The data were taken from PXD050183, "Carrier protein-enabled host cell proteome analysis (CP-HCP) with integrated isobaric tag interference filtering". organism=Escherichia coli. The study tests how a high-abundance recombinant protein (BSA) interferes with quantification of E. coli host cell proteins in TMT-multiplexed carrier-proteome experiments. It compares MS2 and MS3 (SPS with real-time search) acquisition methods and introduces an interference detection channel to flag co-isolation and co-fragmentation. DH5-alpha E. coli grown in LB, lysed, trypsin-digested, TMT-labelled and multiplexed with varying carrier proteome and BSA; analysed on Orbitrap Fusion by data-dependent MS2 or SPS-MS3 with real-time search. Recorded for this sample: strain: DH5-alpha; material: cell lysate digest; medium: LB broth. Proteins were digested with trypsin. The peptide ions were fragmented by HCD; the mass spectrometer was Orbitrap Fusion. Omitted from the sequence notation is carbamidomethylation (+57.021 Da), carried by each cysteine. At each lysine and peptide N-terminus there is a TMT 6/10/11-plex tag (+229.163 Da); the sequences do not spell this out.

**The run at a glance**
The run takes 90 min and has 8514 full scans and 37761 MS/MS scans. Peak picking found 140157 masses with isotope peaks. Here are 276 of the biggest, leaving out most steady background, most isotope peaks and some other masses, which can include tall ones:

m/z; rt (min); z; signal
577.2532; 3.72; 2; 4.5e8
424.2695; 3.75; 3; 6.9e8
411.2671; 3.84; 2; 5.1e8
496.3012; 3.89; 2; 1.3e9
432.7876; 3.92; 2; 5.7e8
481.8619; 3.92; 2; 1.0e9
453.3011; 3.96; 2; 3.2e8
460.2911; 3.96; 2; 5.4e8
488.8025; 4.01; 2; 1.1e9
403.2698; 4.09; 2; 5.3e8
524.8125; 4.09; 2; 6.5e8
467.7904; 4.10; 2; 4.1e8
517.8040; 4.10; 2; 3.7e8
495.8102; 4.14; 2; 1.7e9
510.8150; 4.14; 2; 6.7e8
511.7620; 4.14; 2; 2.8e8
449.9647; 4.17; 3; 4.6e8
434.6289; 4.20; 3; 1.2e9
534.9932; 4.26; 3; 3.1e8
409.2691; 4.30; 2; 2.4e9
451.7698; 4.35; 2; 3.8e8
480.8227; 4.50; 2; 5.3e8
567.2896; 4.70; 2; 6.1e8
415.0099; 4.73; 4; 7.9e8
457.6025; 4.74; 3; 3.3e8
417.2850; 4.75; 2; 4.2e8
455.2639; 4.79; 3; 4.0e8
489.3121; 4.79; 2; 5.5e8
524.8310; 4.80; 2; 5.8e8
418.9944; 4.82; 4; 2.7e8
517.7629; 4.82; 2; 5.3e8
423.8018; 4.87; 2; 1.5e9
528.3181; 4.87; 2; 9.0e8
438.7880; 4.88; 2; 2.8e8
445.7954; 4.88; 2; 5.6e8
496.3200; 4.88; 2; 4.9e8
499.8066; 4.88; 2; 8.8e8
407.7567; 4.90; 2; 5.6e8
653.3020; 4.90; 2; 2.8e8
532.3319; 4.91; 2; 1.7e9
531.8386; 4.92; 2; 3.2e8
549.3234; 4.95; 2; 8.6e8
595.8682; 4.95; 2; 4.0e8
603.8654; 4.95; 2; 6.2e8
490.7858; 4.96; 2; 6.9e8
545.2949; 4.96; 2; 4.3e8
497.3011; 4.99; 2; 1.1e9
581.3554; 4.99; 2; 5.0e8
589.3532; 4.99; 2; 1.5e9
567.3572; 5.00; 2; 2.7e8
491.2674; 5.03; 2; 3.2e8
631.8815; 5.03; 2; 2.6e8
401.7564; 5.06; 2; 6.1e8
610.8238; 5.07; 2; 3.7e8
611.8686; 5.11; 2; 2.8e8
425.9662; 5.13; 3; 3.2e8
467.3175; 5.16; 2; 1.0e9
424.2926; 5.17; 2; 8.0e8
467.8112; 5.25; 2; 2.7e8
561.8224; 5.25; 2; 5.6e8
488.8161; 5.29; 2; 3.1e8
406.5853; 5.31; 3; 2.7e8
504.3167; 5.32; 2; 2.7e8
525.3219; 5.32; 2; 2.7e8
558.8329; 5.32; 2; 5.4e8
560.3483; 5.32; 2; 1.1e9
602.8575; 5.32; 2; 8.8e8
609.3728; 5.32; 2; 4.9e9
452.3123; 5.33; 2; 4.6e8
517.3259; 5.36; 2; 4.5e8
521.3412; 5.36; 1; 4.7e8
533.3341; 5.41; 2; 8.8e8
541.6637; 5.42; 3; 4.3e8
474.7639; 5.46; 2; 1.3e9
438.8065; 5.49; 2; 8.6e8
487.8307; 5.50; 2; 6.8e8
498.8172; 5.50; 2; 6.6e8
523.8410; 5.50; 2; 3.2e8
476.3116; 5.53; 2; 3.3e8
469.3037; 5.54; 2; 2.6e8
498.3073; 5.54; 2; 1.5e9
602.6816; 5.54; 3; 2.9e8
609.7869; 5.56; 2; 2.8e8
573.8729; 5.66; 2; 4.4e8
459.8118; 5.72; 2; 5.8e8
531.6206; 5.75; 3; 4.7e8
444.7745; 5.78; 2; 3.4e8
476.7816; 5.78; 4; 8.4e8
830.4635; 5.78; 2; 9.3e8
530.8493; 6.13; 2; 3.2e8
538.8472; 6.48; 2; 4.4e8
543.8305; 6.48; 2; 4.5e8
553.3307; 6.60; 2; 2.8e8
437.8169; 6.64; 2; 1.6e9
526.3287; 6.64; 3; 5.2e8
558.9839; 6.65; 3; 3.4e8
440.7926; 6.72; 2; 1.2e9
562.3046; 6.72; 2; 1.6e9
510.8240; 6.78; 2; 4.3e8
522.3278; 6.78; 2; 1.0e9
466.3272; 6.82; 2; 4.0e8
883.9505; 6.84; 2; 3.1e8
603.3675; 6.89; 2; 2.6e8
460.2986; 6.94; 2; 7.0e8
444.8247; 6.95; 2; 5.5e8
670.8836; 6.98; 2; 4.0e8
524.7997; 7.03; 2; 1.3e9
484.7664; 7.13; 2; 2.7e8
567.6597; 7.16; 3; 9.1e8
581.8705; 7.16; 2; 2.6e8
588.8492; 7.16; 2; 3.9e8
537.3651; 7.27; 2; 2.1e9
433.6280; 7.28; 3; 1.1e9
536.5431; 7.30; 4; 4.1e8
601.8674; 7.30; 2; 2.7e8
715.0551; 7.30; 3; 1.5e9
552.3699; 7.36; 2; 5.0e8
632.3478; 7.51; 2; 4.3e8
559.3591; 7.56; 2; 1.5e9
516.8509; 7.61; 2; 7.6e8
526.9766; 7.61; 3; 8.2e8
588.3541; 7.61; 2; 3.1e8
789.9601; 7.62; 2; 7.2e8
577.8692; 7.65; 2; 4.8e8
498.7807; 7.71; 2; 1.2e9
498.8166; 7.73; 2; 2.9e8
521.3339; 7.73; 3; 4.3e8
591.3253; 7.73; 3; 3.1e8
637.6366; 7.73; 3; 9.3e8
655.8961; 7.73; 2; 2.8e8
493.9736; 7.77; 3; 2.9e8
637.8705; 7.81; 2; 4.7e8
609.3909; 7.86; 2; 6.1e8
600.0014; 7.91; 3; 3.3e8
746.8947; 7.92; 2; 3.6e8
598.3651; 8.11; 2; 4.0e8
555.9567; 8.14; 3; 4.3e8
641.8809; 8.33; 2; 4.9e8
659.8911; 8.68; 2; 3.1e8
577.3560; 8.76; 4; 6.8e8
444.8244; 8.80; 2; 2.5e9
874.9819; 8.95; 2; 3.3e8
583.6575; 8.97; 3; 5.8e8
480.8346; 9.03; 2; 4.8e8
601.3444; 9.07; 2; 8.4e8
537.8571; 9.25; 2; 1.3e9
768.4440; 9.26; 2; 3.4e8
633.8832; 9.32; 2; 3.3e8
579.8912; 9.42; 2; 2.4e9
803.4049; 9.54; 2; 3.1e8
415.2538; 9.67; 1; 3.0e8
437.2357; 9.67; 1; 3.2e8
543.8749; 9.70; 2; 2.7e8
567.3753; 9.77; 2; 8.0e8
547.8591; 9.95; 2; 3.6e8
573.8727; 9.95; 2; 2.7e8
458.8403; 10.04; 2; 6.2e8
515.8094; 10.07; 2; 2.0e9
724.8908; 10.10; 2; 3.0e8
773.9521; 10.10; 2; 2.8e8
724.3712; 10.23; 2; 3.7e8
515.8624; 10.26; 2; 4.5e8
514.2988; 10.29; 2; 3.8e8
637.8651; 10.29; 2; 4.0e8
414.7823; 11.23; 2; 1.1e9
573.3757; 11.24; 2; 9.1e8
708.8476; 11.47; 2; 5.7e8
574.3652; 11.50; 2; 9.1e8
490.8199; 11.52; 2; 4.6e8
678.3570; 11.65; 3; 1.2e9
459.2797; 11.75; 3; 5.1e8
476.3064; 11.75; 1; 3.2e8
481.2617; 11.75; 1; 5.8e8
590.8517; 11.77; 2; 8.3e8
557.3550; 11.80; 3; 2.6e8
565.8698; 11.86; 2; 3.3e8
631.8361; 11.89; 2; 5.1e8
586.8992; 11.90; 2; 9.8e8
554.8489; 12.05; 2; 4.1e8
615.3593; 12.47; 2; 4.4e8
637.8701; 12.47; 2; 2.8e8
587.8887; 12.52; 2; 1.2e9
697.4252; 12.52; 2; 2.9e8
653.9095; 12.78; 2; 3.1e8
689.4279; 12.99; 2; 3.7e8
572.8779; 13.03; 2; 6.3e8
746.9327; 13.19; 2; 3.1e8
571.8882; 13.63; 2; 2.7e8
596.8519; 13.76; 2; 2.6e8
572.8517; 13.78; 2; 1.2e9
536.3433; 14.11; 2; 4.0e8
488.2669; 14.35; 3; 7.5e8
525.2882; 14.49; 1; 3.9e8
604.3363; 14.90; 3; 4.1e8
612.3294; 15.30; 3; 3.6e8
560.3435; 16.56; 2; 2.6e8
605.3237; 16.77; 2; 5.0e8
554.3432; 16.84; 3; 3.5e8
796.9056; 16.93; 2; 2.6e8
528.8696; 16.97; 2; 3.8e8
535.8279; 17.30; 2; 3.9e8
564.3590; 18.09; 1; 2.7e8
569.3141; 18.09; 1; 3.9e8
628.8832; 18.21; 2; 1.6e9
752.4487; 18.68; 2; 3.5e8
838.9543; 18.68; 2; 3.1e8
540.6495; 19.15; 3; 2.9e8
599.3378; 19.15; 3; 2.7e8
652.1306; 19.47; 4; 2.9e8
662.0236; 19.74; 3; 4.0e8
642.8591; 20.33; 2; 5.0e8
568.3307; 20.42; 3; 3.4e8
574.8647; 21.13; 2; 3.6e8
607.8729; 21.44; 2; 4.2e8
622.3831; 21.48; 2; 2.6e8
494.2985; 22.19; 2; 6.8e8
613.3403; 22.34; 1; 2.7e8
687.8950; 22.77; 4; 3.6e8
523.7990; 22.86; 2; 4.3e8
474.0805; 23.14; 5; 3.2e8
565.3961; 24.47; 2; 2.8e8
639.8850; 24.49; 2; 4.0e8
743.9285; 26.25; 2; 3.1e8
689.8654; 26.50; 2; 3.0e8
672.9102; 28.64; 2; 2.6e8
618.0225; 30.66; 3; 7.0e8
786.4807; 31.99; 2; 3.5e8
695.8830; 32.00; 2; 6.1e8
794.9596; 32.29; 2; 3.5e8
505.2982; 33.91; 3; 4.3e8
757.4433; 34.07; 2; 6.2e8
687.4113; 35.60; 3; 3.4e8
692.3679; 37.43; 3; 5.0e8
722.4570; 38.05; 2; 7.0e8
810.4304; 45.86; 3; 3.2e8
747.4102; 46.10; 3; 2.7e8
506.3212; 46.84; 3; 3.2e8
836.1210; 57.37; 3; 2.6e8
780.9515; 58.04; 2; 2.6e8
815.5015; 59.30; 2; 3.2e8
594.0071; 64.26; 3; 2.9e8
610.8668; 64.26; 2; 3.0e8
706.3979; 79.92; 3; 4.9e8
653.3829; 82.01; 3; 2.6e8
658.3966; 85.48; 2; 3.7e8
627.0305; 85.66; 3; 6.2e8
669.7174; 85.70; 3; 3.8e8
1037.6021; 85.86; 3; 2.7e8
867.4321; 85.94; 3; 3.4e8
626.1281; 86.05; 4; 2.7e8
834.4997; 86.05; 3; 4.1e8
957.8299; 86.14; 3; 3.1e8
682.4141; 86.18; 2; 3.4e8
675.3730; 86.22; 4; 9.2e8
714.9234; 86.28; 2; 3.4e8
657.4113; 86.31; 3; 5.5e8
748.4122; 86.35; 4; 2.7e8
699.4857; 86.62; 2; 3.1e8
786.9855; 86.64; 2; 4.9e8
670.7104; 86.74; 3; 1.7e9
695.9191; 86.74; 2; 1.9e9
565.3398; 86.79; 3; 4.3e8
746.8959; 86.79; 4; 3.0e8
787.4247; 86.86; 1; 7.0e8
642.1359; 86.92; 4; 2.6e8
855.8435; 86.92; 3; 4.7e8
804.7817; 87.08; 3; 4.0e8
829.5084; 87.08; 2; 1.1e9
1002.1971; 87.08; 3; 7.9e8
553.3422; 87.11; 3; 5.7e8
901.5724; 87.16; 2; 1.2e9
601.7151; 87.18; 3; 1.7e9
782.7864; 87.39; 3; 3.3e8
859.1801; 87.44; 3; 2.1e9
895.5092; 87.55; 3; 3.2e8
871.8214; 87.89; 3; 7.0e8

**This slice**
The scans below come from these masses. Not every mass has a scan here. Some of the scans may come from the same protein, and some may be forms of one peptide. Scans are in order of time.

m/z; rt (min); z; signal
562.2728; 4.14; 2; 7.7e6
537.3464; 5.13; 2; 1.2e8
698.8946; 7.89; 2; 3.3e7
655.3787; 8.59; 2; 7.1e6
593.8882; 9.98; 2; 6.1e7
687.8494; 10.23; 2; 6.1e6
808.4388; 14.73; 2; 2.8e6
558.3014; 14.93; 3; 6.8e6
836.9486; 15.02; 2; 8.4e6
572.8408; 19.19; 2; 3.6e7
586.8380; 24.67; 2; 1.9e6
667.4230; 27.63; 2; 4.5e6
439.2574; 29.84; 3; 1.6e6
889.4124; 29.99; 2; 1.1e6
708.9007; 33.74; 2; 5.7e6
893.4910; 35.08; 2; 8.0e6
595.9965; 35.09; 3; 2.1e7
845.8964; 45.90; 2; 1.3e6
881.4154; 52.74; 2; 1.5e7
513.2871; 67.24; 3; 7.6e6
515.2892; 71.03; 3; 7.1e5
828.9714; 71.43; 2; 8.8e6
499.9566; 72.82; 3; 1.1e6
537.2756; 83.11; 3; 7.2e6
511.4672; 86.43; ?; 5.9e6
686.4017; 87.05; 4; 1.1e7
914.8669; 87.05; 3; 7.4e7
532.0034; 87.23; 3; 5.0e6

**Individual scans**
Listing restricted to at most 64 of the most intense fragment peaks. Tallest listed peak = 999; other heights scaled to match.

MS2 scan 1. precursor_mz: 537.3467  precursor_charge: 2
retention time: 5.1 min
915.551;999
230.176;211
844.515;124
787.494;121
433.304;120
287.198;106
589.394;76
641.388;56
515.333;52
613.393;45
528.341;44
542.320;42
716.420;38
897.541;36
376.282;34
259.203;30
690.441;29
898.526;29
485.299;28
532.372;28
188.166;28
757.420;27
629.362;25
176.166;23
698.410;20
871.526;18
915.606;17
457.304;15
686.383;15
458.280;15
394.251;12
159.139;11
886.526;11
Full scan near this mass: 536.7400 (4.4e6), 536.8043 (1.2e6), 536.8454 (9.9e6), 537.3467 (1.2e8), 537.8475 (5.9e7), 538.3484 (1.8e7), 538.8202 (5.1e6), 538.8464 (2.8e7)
Candidate sequences:
#1 GPTGVGK, 99%
Protein: Chaperone protein ClpB (clpB, P63285) (or a close relative)
Peak labels: {"376.282": "y1", "433.304": "y2", "532.372": "y3", "589.394": "y4", "690.441": "y5", "787.494": "y6", "394.251": "y6²⁺", "287.198": "b1", "485.299": "b3", "542.320": "b4", "641.388": "b5", "698.410": "b6", "259.203": "a1", "457.304": "a3", "613.393": "a5", "528.341": "precursor-H2O²⁺"}

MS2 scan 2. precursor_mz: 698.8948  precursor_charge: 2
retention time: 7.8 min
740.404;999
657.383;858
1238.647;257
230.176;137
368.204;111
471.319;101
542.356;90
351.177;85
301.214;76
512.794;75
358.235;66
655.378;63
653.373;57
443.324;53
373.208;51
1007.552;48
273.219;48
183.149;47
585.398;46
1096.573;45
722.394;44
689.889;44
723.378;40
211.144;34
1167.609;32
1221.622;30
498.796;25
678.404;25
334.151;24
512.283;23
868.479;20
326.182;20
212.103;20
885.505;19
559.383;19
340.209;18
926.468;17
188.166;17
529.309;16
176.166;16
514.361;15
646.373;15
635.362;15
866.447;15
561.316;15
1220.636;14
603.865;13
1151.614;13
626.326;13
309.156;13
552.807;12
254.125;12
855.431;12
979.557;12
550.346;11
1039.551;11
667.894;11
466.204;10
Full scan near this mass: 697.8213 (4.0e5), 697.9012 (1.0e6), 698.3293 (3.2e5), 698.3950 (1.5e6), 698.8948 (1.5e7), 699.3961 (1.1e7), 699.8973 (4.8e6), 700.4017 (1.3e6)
Candidate sequences:
#1 AGLADPNRPIGS, 99%
Protein: Chaperone protein ClpB (clpB, P63285)
Peak labels: {"373.208": "y4", "529.309": "y5", "740.404": "y7", "855.431": "y8", "926.468": "y9", "1039.551": "y10", "1096.573": "y11", "358.235": "b2", "471.319": "b3", "542.356": "b4", "657.383": "b5", "868.479": "b7", "512.794": "b8²⁺", "561.316": "b9²⁺", "646.373": "b11²⁺", "512.283": "y5-NH3", "626.326": "y6-NH3", "722.394": "y7-H2O", "723.378": "y7-NH3", "1007.552": "b8-NH3", "552.807": "b9-NH3²⁺", "443.324": "a3", "689.889": "precursor-H2O²⁺", "183.149": "int PI-CO", "211.144": "int PI", "212.103": "int PN", "368.204": "int PNR", "635.362": "int PNRPIG"}

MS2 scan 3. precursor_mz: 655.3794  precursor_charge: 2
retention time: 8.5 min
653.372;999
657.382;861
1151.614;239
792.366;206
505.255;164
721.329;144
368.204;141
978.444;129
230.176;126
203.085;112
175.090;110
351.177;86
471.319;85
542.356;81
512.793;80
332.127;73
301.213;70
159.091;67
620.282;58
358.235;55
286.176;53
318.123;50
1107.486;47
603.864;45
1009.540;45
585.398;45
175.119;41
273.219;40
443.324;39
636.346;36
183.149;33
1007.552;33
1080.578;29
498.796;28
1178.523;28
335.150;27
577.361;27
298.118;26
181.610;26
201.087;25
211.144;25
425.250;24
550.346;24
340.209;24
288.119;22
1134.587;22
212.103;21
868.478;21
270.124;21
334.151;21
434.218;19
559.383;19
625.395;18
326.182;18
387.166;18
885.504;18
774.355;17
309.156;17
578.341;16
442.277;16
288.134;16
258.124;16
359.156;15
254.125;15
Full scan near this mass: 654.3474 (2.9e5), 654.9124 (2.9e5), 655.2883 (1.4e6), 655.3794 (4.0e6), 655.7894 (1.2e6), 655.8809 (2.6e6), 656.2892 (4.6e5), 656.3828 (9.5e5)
Relative to scan 2, this peptide measures about 87.03 Da lighter. The peaks in common include that scan's b2, b3, b4, b5, b7 and b8²⁺. Moved by the same mass: scan 2's y4 to 286.176 (y3 here), y5 to 442.277 (y4 here), y7 to 653.372 (y6 here), y11 to 1009.540 (y10 here).
Candidate sequences:
#1 AGLADPNRPIG, 99%
Protein: Chaperone protein ClpB (clpB, P63285)
Peak labels: {"286.176": "y3", "442.277": "y4", "653.372": "y6", "1009.540": "y10", "301.213": "b1", "358.235": "b2", "471.319": "b3", "542.356": "b4", "657.382": "b5", "868.478": "b7", "512.793": "b8²⁺", "425.250": "y4-NH3", "636.346": "y6-NH3", "1007.552": "b8-NH3", "273.219": "a1", "443.324": "a3", "183.149": "int PI-CO", "211.144": "int PI", "212.103": "int PN", "368.204": "int PNR", "578.341": "int PNRPI"}

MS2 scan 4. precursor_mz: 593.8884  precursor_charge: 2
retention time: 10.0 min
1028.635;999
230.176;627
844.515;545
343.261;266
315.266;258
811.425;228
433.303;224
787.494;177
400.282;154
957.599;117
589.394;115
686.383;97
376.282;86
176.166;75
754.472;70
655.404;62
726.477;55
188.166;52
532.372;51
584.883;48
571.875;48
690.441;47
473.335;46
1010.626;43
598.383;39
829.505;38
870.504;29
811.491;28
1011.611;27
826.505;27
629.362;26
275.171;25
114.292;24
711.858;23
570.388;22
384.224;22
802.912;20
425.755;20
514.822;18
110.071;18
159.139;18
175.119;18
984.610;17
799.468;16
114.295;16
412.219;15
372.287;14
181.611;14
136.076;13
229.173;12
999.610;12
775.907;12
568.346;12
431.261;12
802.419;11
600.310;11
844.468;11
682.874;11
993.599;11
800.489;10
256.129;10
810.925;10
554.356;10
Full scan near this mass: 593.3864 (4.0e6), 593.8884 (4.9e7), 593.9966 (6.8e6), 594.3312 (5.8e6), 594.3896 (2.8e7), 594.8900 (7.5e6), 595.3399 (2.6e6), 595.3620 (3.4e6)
Candidate sequences:
#1 IGPTGVGK, 50%
#2 LGPTGVGK, 50%
Protein: Chaperone protein ClpB (clpB, P63285) (or a close relative)
Peak labels for the leading candidate: {"376.282": "y1", "433.303": "y2", "532.372": "y3", "589.394": "y4", "690.441": "y5", "787.494": "y6", "844.515": "y7", "343.261": "b1", "400.282": "b2", "598.383": "b4", "655.404": "b5", "754.472": "b6", "811.491": "b7", "826.505": "y7-H2O", "315.266": "a1", "372.287": "a2", "570.388": "a4", "726.477": "a6", "584.883": "precursor-H2O²⁺"}

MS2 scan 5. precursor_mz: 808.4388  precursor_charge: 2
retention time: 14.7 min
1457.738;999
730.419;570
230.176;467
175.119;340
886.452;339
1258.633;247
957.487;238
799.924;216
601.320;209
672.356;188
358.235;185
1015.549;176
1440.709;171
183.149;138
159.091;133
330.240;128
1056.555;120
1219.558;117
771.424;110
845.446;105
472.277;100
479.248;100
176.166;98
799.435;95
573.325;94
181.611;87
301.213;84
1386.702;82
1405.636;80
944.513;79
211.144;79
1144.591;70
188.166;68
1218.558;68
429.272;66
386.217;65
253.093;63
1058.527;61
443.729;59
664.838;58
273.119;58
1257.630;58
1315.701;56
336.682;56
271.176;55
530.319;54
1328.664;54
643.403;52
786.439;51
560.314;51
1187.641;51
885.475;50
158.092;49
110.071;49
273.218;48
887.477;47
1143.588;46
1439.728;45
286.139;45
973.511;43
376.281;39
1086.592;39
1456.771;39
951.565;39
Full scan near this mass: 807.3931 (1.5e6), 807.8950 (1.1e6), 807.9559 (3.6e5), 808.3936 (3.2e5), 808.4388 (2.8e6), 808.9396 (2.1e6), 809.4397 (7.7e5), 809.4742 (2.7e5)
Candidate sequences:
#1 QNEAVDAVSNAIR, 99%
Protein: Chaperone protein ClpB (clpB, P63285)
Peak labels: {"175.119": "y1", "560.314": "y5", "730.419": "y7", "845.446": "y8", "944.513": "y9", "1015.549": "y10", "1144.591": "y11", "1258.633": "y12", "358.235": "b1", "472.277": "b2", "601.320": "b3", "672.356": "b4", "771.424": "b5", "886.452": "b6", "957.487": "b7", "1056.555": "b8", "1143.588": "b9", "1257.630": "b10", "1328.664": "b11", "158.092": "y1-NH3", "271.176": "y2-NH3", "330.240": "a1", "573.325": "a3", "799.435": "precursor-H2O²⁺", "799.924": "precursor-NH3²⁺", "273.119": "int SNA", "286.139": "int AVD"}

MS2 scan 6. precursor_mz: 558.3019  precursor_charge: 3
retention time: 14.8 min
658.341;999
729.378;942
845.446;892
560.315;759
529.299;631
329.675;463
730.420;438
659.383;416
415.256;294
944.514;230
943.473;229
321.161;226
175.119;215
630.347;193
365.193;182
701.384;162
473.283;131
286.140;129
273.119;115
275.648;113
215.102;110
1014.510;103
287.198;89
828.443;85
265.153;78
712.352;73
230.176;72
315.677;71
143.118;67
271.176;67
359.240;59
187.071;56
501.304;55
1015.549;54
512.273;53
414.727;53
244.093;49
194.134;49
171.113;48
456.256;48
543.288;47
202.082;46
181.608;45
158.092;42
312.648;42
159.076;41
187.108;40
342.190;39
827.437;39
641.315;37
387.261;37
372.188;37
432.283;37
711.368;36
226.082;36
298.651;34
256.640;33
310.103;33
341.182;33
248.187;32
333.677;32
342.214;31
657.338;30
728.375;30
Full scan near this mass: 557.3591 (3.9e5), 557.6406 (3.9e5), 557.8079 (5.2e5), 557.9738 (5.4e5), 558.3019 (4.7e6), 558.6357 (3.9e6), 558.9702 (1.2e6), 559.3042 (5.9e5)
Relative to scan 5, this peptide measures about 57.02 Da heavier. Recurring here: scan 5's y1, y5, y7, y8, y9 and y10. Moved by the same mass: that scan's b1 to 415.256 (b2 here), b2 to 529.299 (b3 here), b3 to 658.341 (b4 here), b4 to 729.378 (b5 here), b5 to 828.443 (b6 here).
Candidate sequences:
#1 GQNEAVDAVSNAIR, 99%
Protein: Chaperone protein ClpB (clpB, P63285)
Peak labels: {"175.119": "y1", "359.240": "y3", "473.283": "y4", "560.315": "y5", "659.383": "y6", "730.420": "y7", "845.446": "y8", "944.514": "y9", "1015.549": "y10", "415.256": "b2", "529.299": "b3", "658.341": "b4", "729.378": "b5", "828.443": "b6", "943.473": "b7", "1014.510": "b8", "158.092": "y1-NH3", "271.176": "y2-NH3", "342.214": "y3-NH3", "456.256": "y4-NH3", "543.288": "y5-NH3", "827.437": "y8-H2O", "512.273": "b3-NH3", "641.315": "b4-NH3", "711.368": "b5-H2O", "712.352": "b5-NH3", "387.261": "a2", "501.304": "a3", "143.118": "int AV-CO", "159.076": "int DA-CO", "171.113": "int AV", "187.071": "int DA", "187.108": "int VS", "202.082": "int SN", "215.102": "int VD", "226.082": "int NE-H2O", "244.093": "int NE", "273.119": "int SNA", "286.140": "int AVD", "372.188": "int AVSN"}

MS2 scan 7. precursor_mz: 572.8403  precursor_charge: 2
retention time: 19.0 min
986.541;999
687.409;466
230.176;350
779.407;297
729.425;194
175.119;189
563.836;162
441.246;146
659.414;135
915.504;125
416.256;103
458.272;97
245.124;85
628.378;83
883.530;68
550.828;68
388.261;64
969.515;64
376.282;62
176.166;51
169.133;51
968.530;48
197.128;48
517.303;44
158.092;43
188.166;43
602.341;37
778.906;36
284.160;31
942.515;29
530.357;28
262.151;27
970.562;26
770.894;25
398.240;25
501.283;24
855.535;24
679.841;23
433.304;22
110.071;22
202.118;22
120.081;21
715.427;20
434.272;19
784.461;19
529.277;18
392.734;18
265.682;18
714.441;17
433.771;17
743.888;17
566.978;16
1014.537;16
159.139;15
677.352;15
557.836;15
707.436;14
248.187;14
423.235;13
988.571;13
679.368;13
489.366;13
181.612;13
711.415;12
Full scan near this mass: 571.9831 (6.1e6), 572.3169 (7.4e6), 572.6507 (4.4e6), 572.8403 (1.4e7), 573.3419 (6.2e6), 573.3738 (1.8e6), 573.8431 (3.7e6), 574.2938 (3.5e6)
Candidate sequences:
#1 WTGIPVSR, 95%
Protein: Chaperone protein ClpB (clpB, P63285)
Peak labels: {"175.119": "y1", "262.151": "y2", "458.272": "y4", "628.378": "y6", "729.425": "y7", "416.256": "b1", "517.303": "b2", "687.409": "b4", "784.461": "b5", "883.530": "b6", "970.562": "b7", "158.092": "y1-NH3", "245.124": "y2-NH3", "441.246": "y4-NH3", "711.415": "y7-H2O", "388.261": "a1", "659.414": "a4", "855.535": "a6", "563.836": "precursor-H2O²⁺", "284.160": "int PVS"}

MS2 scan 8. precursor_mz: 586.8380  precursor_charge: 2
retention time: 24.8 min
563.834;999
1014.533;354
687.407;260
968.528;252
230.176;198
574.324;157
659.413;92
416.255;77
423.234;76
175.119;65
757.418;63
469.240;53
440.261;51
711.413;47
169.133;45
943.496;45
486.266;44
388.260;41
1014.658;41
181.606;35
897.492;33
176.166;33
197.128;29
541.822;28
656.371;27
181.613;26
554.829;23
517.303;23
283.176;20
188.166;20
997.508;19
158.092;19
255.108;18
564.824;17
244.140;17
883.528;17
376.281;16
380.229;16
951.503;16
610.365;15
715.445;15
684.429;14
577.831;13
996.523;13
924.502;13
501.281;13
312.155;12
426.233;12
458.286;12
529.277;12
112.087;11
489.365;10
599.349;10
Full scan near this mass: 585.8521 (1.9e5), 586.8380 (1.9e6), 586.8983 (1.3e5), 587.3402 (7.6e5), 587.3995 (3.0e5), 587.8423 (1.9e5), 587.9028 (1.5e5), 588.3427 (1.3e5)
Against scan 7, this peptide measures about 28.00 Da heavier. Recurring here: scan 7's b1, b2, b4, b6 and y1. Shifted by that mass: scan 7's y4 to 486.266, y6 to 656.371, y7 to 757.418.
Candidate sequences:
#1 WTGIPVS(+27.99)R, 90%
Protein: Chaperone protein ClpB (clpB, P63285)
Peak labels: {"175.119": "y1", "486.266": "y4", "599.349": "y5", "656.371": "y6", "757.418": "y7", "416.255": "b1", "517.303": "b2", "574.324": "b3", "687.407": "b4", "883.528": "b6", "158.092": "y1-NH3", "469.240": "y4-NH3", "388.260": "a1", "659.413": "a4", "577.831": "precursor-H2O²⁺", "312.155": "int PVS(+27.99)", "112.087": "immonium R-NH3"}

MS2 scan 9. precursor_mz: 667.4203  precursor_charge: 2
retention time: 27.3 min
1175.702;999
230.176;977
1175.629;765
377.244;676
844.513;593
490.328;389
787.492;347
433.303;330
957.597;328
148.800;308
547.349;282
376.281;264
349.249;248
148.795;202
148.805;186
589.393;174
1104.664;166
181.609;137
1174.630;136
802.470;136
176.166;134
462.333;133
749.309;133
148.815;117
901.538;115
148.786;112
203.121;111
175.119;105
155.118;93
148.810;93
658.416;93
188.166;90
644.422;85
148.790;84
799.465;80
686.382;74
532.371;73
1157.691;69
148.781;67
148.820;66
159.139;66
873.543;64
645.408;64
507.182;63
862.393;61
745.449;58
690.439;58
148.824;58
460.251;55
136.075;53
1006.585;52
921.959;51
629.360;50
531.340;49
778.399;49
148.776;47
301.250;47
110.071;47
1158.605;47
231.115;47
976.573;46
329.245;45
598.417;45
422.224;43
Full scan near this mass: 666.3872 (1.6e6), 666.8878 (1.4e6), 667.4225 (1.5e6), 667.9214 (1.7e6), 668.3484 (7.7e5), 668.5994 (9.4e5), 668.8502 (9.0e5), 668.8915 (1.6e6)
Compared with scan 1, this peptide measures about 260.15 Da heavier. Recurring here: scan 1's y1, y2, y3, y4, y5 and y6. Shifted by that mass: scan 1's b1 to 547.349 (b3 here), b3 to 745.449 (b5 here), b4 to 802.470 (b6 here), b5 to 901.538 (b7 here).
Candidate sequences:
#1 FLGPTGVGK, 99%
Protein: Chaperone protein ClpB (clpB, P63285)
Peak labels: {"376.281": "y1", "433.303": "y2", "532.371": "y3", "589.393": "y4", "690.439": "y5", "787.492": "y6", "844.513": "y7", "957.597": "y8", "377.244": "b1", "490.328": "b2", "547.349": "b3", "745.449": "b5", "802.470": "b6", "901.538": "b7", "349.249": "a1", "462.333": "a2", "873.543": "a7", "658.416": "precursor-H2O²⁺"}

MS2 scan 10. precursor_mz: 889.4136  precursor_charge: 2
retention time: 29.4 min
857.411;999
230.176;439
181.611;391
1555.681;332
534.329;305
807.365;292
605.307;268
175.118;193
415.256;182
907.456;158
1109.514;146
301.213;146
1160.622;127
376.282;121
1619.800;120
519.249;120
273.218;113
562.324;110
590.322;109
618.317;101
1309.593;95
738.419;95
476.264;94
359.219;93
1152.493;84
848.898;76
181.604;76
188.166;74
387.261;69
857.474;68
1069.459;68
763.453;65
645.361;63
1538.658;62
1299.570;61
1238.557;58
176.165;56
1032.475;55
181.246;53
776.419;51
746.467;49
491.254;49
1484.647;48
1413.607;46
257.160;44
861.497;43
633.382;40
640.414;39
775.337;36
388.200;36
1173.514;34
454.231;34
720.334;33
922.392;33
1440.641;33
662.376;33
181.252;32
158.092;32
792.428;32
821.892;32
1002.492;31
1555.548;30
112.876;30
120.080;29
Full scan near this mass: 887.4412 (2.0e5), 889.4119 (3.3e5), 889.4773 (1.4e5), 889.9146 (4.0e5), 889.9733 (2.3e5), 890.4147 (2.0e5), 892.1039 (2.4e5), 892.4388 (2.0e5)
Candidate sequences:
#1 ANFM(+15.99)FDSDEAMVR, 99%
Protein: Chaperone protein ClpB (clpB, P63285)
Peak labels: {"175.118": "y1", "476.264": "y4", "605.307": "y5", "720.334": "y6", "807.365": "y7", "922.392": "y8", "1069.459": "y9", "1173.514": "b8", "158.092": "y1-NH3", "257.160": "y2-NH3", "388.200": "y3-NH3", "1152.493": "y10-CH4SO", "1299.570": "y11-CH4SO", "1413.607": "y12-CH4SO", "792.428": "b5-CH4SO", "907.456": "b6-CH4SO", "1109.514": "b8-CH4SO", "1238.557": "b9-CH4SO", "1309.593": "b10-CH4SO", "857.411": "precursor-CH4SO²⁺", "120.080": "immonium F"}

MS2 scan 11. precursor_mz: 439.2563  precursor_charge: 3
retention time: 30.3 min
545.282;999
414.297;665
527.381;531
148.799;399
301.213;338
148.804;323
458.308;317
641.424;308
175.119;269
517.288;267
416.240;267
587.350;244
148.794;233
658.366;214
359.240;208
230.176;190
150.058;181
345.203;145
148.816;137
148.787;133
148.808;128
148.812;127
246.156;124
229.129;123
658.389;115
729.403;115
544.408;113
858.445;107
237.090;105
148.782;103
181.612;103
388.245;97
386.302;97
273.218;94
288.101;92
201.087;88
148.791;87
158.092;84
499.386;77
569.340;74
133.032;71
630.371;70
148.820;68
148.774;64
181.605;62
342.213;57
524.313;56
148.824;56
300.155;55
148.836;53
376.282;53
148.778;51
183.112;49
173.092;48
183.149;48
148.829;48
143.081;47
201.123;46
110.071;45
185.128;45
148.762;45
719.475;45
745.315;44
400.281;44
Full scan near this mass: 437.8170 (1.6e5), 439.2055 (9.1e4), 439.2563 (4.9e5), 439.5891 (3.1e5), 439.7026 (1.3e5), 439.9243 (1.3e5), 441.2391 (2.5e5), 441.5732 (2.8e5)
Candidate sequences:
#1 DAEIAEVLAR, 99%
Protein: Chaperone protein ClpB (clpB, P63285)
Peak labels: {"175.119": "y1", "246.156": "y2", "359.240": "y3", "458.308": "y4", "587.350": "y5", "658.389": "y6", "345.203": "b1", "416.240": "b2", "545.282": "b3", "658.366": "b4", "729.403": "b5", "858.445": "b6", "158.092": "y1-NH3", "229.129": "y2-NH3", "342.213": "y3-NH3", "569.340": "y5-H2O", "388.245": "a2", "517.288": "a3", "630.371": "a4", "300.155": "int AEV"}

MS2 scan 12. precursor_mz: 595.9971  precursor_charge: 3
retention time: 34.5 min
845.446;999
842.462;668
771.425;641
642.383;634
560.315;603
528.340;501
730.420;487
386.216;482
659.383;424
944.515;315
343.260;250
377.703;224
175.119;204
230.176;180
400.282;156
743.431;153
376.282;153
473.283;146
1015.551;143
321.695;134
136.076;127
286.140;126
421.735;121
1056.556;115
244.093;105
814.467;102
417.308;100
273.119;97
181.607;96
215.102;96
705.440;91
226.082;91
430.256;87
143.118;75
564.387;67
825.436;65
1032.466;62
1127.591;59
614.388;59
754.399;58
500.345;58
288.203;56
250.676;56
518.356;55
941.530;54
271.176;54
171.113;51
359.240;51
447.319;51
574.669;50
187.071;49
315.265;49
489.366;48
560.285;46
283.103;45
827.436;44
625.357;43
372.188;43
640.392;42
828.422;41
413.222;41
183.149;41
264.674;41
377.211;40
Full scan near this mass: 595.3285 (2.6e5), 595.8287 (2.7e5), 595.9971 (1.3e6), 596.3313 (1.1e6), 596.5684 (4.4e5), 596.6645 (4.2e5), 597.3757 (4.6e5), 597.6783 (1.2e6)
Against scan 6, the neutral mass is about 113.09 Da heavier. Shared peaks include scan 6's y3, y4, y5, y6, y7, y8, y9 and y10. Shifted by that mass: scan 6's b3 to 642.383 (b4 here), b4 to 771.425 (b5 here), b5 to 842.462 (b6 here), b6 to 941.530 (b7 here), b7 to 1056.556 (b8 here).
Candidate sequences:
#1 IGQNEAVDAVSNAIR, 99%
Protein: Chaperone protein ClpB (clpB, P63285)
Peak labels: {"175.119": "y1", "288.203": "y2", "359.240": "y3", "473.283": "y4", "560.315": "y5", "659.383": "y6", "730.420": "y7", "845.446": "y8", "944.515": "y9", "1015.551": "y10", "642.383": "b4", "771.425": "b5", "842.462": "b6", "941.530": "b7", "1056.556": "b8", "1127.591": "b9", "271.176": "y2-NH3", "827.436": "y8-H2O", "828.422": "y8-NH3", "625.357": "b4-NH3", "754.399": "b5-NH3", "825.436": "b6-NH3", "814.467": "a6", "143.118": "int AV-CO", "171.113": "int AV", "187.071": "int DA", "215.102": "int VD", "226.082": "int NE-H2O", "244.093": "int NE", "273.119": "int SNA", "286.140": "int AVD", "372.188": "int AVSN"}

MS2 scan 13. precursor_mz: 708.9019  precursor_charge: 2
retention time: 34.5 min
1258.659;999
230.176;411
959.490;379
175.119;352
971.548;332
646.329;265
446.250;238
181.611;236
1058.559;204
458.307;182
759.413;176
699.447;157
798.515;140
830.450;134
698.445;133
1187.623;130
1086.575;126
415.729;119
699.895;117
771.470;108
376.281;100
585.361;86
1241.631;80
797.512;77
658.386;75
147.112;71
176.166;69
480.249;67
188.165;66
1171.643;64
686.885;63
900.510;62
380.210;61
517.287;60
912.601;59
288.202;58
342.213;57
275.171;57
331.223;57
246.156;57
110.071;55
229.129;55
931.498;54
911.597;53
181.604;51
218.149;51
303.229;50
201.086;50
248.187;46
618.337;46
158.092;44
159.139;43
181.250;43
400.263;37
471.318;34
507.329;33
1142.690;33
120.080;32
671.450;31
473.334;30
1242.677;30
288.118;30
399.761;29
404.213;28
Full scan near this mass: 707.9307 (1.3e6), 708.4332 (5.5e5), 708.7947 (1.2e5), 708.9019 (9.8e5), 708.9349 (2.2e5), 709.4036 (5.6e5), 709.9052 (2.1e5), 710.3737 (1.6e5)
Against scan 11, this peptide measures about 101.04 Da heavier. Recurring here: scan 11's y1, y2, y4 and y6. Shifted by that mass: that scan's b1 to 446.250 (b2 here), b2 to 517.287 (b3 here), b3 to 646.329 (b4 here), b4 to 759.413 (b5 here), b5 to 830.450 (b6 here).
Candidate sequences:
#1 TDAEIAEVLAR, 99%
Protein: Chaperone protein ClpB (clpB, P63285)
Peak labels: {"175.119": "y1", "246.156": "y2", "458.307": "y4", "658.386": "y6", "771.470": "y7", "900.510": "y8", "971.548": "y9", "1086.575": "y10", "331.223": "b1", "446.250": "b2", "517.287": "b3", "646.329": "b4", "759.413": "b5", "830.450": "b6", "959.490": "b7", "1058.559": "b8", "1171.643": "b9", "1242.677": "b10", "158.092": "y1-NH3", "229.129": "y2-NH3", "342.213": "y3-NH3", "303.229": "a1", "931.498": "a7", "699.895": "precursor-H2O²⁺", "201.086": "int AE"}

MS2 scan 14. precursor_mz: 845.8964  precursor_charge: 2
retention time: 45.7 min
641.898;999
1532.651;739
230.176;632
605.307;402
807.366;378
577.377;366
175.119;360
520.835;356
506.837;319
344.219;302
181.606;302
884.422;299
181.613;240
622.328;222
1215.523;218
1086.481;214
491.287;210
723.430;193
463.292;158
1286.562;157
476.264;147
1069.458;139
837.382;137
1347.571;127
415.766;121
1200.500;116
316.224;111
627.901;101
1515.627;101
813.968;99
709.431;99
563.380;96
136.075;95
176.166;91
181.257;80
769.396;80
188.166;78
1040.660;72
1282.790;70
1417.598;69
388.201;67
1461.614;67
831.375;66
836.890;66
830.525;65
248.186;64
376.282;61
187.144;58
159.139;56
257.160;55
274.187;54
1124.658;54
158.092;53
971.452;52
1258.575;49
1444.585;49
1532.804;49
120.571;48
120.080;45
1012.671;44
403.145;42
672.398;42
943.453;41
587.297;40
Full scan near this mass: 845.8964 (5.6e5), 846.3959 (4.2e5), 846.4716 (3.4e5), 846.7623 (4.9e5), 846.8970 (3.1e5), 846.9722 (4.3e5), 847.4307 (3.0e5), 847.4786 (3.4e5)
Compared with scan 10, this peptide measures about 87.03 Da lighter. Shared peaks include scan 10's y1, y4, y5, y7 and y9. Shifted by that mass: that scan's b8 to 1086.481 (b7 here).
Candidate sequences:
#1 NFMFDSDEAMVR, 99%
Protein: Chaperone protein ClpB (clpB, P63285)
Peak labels: {"175.119": "y1", "274.187": "y2", "476.264": "y4", "605.307": "y5", "807.366": "y7", "1069.458": "y9", "1200.500": "y10", "1347.571": "y11", "344.219": "b1", "491.287": "b2", "622.328": "b3", "769.396": "b4", "884.422": "b5", "971.452": "b6", "1086.481": "b7", "1215.523": "b8", "1286.562": "b9", "1417.598": "b10", "158.092": "y1-NH3", "257.160": "y2-NH3", "388.201": "y3-NH3", "587.297": "y5-H2O", "316.224": "a1", "463.292": "a2", "943.453": "a6", "836.890": "precursor-H2O²⁺", "837.382": "precursor-NH3²⁺", "403.145": "int SDEA", "120.080": "immonium F"}

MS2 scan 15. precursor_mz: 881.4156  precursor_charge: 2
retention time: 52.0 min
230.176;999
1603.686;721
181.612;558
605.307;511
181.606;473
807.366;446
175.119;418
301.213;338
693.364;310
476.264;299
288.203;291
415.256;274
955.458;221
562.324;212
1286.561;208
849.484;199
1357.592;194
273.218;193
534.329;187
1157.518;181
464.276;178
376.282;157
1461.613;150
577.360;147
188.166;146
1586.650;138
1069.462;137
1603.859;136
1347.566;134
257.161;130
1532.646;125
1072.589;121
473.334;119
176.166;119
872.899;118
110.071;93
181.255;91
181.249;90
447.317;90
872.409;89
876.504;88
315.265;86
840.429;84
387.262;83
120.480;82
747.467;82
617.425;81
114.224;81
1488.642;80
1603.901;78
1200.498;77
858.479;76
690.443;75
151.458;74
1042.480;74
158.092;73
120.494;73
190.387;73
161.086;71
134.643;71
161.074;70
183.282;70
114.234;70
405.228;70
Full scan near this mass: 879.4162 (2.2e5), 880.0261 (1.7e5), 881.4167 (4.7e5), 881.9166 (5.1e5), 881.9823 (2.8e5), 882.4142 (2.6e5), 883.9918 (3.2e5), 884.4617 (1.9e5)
Compared with scan 10, the neutral mass is about 16.00 Da lighter. Shared peaks include scan 10's y1, y4, y5, y7 and y9. Moved by the same mass: scan 10's b8 to 1157.518.
Candidate sequences:
#1 ANFMFDSDEAMVR, 99%
Protein: Chaperone protein ClpB (clpB, P63285)
Peak labels: {"175.119": "y1", "405.228": "y3", "476.264": "y4", "605.307": "y5", "807.366": "y7", "1069.462": "y9", "1200.498": "y10", "1347.566": "y11", "1461.613": "y12", "301.213": "b1", "415.256": "b2", "562.324": "b3", "693.364": "b4", "840.429": "b5", "955.458": "b6", "1042.480": "b7", "1157.518": "b8", "1286.561": "b9", "1357.592": "b10", "1488.642": "b11", "158.092": "y1-NH3", "257.161": "y2-NH3", "387.262": "a2", "534.329": "a3", "872.409": "precursor-H2O²⁺", "872.899": "precursor-NH3²⁺"}

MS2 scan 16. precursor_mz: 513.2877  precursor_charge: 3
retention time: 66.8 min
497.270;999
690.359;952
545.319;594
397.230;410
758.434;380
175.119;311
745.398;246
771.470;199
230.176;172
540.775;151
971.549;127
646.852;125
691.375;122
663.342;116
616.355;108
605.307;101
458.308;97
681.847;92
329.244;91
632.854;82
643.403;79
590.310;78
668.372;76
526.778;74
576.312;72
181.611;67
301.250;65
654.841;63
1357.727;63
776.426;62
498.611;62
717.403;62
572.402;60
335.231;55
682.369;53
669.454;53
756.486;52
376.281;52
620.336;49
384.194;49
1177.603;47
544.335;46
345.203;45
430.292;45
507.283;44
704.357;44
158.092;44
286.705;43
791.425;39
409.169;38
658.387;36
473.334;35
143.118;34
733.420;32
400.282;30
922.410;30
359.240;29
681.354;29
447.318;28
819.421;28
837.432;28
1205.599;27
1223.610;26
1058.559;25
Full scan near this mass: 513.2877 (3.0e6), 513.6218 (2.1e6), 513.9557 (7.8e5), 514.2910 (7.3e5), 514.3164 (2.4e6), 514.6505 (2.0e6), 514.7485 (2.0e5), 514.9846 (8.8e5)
Compared with scan 11, this peptide measures about 222.09 Da heavier. Shared peaks include scan 11's y1, y3 and y4.
Candidate sequences:
#1 VTDAEIAEVLAR with a sodium ion in place of a proton (+21.982 Da) (unlocalised), 90%
Protein: Chaperone protein ClpB (clpB, P63285)
Peak labels: {"175.119": "y1", "359.240": "y3", "458.308": "y4", "397.230": "y7²⁺", "497.270": "y9²⁺", "605.307": "y11²⁺", "616.355": "b4", "745.398": "b5", "158.092": "y1-NH3", "663.342": "y6-NH3", "776.426": "y7-NH3", "507.283": "precursor-H2O³⁺"}

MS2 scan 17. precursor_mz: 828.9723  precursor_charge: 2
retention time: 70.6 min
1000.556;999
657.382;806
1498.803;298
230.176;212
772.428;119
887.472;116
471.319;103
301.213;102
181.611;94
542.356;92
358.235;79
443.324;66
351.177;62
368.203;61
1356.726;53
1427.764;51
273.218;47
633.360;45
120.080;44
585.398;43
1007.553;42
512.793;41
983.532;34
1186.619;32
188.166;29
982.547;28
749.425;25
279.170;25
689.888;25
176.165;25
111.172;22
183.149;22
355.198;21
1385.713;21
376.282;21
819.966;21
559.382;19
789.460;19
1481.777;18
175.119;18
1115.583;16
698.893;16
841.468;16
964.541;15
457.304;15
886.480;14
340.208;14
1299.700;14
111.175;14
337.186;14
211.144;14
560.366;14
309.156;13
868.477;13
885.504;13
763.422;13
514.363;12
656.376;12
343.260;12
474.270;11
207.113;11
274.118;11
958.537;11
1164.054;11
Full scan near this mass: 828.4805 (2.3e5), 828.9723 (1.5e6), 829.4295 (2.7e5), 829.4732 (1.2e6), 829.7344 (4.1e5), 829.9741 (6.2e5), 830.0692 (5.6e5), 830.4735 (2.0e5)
Against scan 2, this peptide measures about 260.15 Da heavier. Recurring here: scan 2's b2, b3, b4, b5, b7 and b8²⁺. Shifted by that mass: that scan's y4 to 633.360 (y6 here), y5 to 789.460 (y7 here), y7 to 1000.556 (y9 here), y8 to 1115.583 (y10 here), y9 to 1186.619 (y11 here).
Candidate sequences:
#1 AGLADPNRPIGSFL, 99%
Protein: Chaperone protein ClpB (clpB, P63285)
Peak labels: {"279.170": "y2", "633.360": "y6", "789.460": "y7", "1000.556": "y9", "1115.583": "y10", "1186.619": "y11", "1299.700": "y12", "1356.726": "y13", "301.213": "b1", "358.235": "b2", "471.319": "b3", "542.356": "b4", "657.382": "b5", "868.477": "b7", "512.793": "b8²⁺", "689.888": "b12²⁺", "763.422": "b13²⁺", "772.428": "y7-NH3", "885.504": "y8-H2O", "886.480": "y8-NH3", "982.547": "y9-H2O", "983.532": "y9-NH3", "1007.553": "b8-NH3", "443.324": "a3", "819.966": "precursor-H2O²⁺", "183.149": "int PI-CO", "211.144": "int PI", "355.198": "int PIGS", "368.203": "int PNR", "120.080": "immonium F"}

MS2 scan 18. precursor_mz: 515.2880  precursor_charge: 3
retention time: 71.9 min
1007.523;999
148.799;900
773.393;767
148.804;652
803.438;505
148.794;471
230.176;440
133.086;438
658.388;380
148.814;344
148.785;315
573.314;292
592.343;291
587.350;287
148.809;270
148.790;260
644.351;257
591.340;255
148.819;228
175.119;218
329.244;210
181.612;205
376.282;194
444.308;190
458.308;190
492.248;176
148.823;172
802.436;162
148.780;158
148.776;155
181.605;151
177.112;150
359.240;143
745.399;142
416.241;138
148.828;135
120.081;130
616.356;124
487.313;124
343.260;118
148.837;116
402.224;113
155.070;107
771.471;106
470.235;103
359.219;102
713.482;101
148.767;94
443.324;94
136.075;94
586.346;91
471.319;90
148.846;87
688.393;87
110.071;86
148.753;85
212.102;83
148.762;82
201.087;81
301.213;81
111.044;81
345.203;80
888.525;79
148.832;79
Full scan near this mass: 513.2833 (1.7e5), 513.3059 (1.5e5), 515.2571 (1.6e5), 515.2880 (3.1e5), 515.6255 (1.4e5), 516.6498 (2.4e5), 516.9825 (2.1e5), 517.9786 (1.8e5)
Relative to scan 16, the neutral mass is about 6.00 Da heavier. Recurring here: that scan's y1, y3 and y4.
Candidate sequences:
#1 VT(+27.99)DAEIAEVLAR, 85%
Protein: Chaperone protein ClpB (clpB, P63285)
Peak labels: {"175.119": "y1", "359.240": "y3", "458.308": "y4", "587.350": "y5", "658.388": "y6", "771.471": "y7", "644.351": "b4", "773.393": "b5"}

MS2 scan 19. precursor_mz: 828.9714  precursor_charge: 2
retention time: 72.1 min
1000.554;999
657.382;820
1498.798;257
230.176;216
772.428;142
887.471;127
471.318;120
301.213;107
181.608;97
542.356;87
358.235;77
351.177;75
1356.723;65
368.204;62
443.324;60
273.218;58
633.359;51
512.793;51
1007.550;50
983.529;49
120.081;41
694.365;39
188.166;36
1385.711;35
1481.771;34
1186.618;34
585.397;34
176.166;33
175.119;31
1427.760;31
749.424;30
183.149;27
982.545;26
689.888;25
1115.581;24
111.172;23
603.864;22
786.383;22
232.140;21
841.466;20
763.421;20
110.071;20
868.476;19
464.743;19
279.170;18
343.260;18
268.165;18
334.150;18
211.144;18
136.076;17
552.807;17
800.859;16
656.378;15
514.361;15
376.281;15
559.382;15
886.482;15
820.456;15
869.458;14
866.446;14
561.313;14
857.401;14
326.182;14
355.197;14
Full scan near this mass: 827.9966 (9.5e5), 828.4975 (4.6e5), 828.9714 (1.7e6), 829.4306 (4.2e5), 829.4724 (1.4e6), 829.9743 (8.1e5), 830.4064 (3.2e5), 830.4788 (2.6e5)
The same precursor as scan 17, but 2 min later. Shared peaks include scan 17's b12²⁺, b13²⁺, y2, y6, y9, y10, y11 and y13.
Candidate sequences:
#1 AGLADPNRPIGSFL, 99%
Protein: Chaperone protein ClpB (clpB, P63285)
Peak labels: {"279.170": "y2", "633.359": "y6", "1000.554": "y9", "1115.581": "y10", "1186.618": "y11", "1356.723": "y13", "301.213": "b1", "358.235": "b2", "471.318": "b3", "542.356": "b4", "657.382": "b5", "868.476": "b7", "512.793": "b8²⁺", "561.313": "b9²⁺", "689.888": "b12²⁺", "763.421": "b13²⁺", "772.428": "y7-NH3", "886.482": "y8-NH3", "982.545": "y9-H2O", "983.529": "y9-NH3", "1007.550": "b8-NH3", "552.807": "b9-NH3²⁺", "443.324": "a3", "820.456": "precursor-NH3²⁺", "183.149": "int PI-CO", "211.144": "int PI", "268.165": "int PIG", "355.197": "int PIGS", "368.204": "int PNR", "120.081": "immonium F"}

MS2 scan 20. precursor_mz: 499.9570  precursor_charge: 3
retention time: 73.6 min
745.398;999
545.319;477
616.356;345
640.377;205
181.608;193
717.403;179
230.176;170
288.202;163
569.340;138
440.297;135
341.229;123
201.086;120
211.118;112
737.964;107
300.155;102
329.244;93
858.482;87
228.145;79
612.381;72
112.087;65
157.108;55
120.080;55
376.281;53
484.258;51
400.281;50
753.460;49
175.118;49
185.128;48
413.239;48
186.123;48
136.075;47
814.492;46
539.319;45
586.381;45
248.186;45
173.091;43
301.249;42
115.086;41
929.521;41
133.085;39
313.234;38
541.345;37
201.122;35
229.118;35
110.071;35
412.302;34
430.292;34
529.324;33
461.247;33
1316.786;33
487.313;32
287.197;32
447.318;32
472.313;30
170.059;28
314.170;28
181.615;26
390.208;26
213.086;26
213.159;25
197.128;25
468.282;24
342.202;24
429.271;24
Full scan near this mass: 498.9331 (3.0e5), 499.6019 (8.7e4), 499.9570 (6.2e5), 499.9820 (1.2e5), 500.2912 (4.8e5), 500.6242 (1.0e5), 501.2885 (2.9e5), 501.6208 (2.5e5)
Candidate sequences: unidentified

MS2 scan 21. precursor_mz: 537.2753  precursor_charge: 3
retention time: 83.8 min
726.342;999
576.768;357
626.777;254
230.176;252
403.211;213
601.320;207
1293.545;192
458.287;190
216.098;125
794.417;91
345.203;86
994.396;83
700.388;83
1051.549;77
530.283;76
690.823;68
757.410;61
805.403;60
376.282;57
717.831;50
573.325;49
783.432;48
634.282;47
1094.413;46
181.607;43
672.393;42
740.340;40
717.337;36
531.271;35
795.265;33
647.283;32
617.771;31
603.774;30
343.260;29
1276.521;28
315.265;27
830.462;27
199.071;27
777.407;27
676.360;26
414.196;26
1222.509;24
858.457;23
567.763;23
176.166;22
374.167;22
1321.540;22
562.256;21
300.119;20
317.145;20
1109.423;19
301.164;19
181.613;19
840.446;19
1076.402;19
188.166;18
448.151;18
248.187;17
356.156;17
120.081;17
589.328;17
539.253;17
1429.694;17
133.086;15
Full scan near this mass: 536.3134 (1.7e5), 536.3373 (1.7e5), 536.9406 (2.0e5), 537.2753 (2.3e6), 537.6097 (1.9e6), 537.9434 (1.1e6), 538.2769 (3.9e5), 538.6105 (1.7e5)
Candidate sequences:
#1 IDMSEFMEK + a sodium ion in place of a proton (+21.982 Da) (site open), 90%
Protein: Chaperone protein ClpB (clpB, P63285)
Peak labels: {"376.282": "y1", "783.432": "y4", "576.768": "y7²⁺", "634.282": "y8²⁺", "343.260": "b1", "458.287": "b2", "589.328": "b3", "676.360": "b4", "567.763": "y7-H2O²⁺", "315.265": "a1", "531.271": "precursor-H2O³⁺", "120.081": "immonium F"}

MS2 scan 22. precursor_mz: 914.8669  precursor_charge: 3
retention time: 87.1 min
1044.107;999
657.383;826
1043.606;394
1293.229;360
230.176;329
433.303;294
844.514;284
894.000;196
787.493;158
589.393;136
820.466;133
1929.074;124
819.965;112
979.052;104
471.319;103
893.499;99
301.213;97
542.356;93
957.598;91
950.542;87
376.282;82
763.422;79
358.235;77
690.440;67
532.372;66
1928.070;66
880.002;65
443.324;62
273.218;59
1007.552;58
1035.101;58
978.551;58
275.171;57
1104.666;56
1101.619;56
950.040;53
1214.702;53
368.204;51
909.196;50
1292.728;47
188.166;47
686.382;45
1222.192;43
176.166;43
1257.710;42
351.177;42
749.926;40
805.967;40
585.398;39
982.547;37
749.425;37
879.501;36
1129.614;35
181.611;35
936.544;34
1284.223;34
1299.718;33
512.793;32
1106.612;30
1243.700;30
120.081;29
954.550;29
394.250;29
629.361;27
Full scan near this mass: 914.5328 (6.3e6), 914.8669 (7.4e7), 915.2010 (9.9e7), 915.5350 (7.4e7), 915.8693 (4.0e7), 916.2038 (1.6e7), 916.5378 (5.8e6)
Relative to scan 17, the neutral mass is about 1085.65 Da heavier. Recurring here: scan 17's b1, b2, b3, b4, b5, b8²⁺ and b13²⁺.
Candidate sequences:
#1 AGLADPNRPIGSFLFLGPTGVGK, 99%
Protein: Chaperone protein ClpB (clpB, P63285)
Peak labels: {"376.282": "y1", "433.303": "y2", "532.372": "y3", "589.393": "y4", "690.440": "y5", "787.493": "y6", "394.250": "y6²⁺", "844.514": "y7", "957.598": "y8", "1104.666": "y9", "1043.606": "y18²⁺", "301.213": "b1", "358.235": "b2", "471.319": "b3", "542.356": "b4", "657.383": "b5", "512.793": "b8²⁺", "763.422": "b13²⁺", "819.965": "b14²⁺", "893.499": "b15²⁺", "950.040": "b16²⁺", "978.551": "b17²⁺", "1035.101": "y18-NH3²⁺", "1007.552": "b8-NH3", "273.218": "a1", "443.324": "a3", "909.196": "precursor-NH3³⁺", "368.204": "int PNR", "120.081": "immonium F", "820.466": "b14²⁺ iso1", "894.000": "b15²⁺ iso1", "950.542": "b16²⁺ iso1", "979.052": "b17²⁺ iso1"}

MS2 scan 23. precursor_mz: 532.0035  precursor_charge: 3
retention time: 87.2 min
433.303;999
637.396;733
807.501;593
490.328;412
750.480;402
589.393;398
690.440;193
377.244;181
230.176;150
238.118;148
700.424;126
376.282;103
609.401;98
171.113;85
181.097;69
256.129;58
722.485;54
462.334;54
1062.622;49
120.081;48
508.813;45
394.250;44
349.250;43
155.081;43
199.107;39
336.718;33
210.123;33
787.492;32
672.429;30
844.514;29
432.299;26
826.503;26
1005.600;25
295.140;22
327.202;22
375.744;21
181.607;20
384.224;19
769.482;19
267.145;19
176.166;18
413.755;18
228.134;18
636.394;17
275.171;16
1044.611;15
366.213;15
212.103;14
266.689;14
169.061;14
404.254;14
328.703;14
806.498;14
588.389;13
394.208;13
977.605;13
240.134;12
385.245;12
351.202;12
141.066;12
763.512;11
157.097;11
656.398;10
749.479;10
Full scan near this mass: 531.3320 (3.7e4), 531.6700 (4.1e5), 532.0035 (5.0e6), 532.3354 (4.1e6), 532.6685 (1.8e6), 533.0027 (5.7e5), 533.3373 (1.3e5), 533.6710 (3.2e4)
Compared with scan 9, this peptide measures about 260.16 Da heavier. Recurring here: scan 9's b1, b2, y1, y2, y4, y5, y6 and y7. Shifted by that mass: that scan's b3 to 807.501 (b5 here), b5 to 1005.600 (b7 here), b6 to 1062.622 (b8 here).
Candidate sequences:
#1 FLFLGPTGVGK, 99%
Protein: Chaperone protein ClpB (clpB, P63285)
Peak labels: {"376.282": "y1", "433.303": "y2", "266.689": "y3²⁺", "589.393": "y4", "690.440": "y5", "787.492": "y6", "394.250": "y6²⁺", "844.514": "y7", "377.244": "b1", "490.328": "b2", "637.396": "b3", "750.480": "b4", "807.501": "b5", "1005.600": "b7", "1062.622": "b8", "672.429": "y5-H2O", "336.718": "y5-H2O²⁺", "769.482": "y6-H2O", "385.245": "y6-H2O²⁺", "826.503": "y7-H2O", "413.755": "y7-H2O²⁺", "1044.611": "b8-H2O", "349.250": "a1", "462.334": "a2", "609.401": "a3", "722.485": "a4", "977.605": "a7", "155.081": "int GP", "157.097": "int GV", "171.113": "int LG", "181.097": "int PT-H2O", "199.107": "int PT", "238.118": "int GPT-H2O", "256.129": "int GPT", "120.081": "immonium F"}

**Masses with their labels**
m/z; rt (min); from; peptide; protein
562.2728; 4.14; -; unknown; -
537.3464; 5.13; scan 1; GPTGVGK; clpB (or a close relative)
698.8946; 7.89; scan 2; AGLADPNRPIGS; clpB
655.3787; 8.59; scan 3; AGLADPNRPIG; clpB
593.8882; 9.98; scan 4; IGPTGVGK (I or L uncertain); clpB (or a close relative)
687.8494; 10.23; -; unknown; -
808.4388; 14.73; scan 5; QNEAVDAVSNAIR; clpB
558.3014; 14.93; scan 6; GQNEAVDAVSNAIR; clpB
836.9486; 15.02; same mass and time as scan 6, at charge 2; GQNEAVDAVSNAIR; clpB
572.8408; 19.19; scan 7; WTGIPVSR; clpB
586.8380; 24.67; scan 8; WTGIPVS(+27.99)R; clpB
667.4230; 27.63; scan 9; FLGPTGVGK; clpB
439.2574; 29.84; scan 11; DAEIAEVLAR; clpB
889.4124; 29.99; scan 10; ANFM(+15.99)FDSDEAMVR; clpB
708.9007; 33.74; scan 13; TDAEIAEVLAR; clpB
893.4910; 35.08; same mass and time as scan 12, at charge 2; IGQNEAVDAVSNAIR; clpB
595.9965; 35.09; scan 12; IGQNEAVDAVSNAIR; clpB
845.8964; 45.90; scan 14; NFMFDSDEAMVR; clpB
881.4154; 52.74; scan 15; ANFMFDSDEAMVR; clpB
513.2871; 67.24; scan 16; VTDAEIAEVLAR, carrying a sodium ion in place of a proton (+21.982 Da) at an undetermined site; clpB
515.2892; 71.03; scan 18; VT(+27.99)DAEIAEVLAR; clpB
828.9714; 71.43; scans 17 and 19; AGLADPNRPIGSFL; clpB
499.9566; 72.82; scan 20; unknown; -
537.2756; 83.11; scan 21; IDMSEFMEK and a sodium ion in place of a proton (+21.982 Da), position not fixed by the fragments; clpB
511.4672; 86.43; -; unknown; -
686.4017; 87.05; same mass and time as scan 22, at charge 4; AGLADPNRPIGSFLFLGPTGVGK; clpB
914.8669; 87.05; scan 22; AGLADPNRPIGSFLFLGPTGVGK; clpB
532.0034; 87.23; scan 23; FLFLGPTGVGK; clpB

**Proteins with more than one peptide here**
- Scans 1, 2, 3, 4, 5, 6, 7, 8, 9, 10, 11, 12, 13, 14, 15, 16, 17, 18, 19, 21, 22 and 23: 18 peptides of Chaperone protein ClpB (clpB, P63285). These scans cover residues 531-550, 571-585, 589-611 and 619-640 of its 857 residues. 2 of the peptides could also come from a close relative.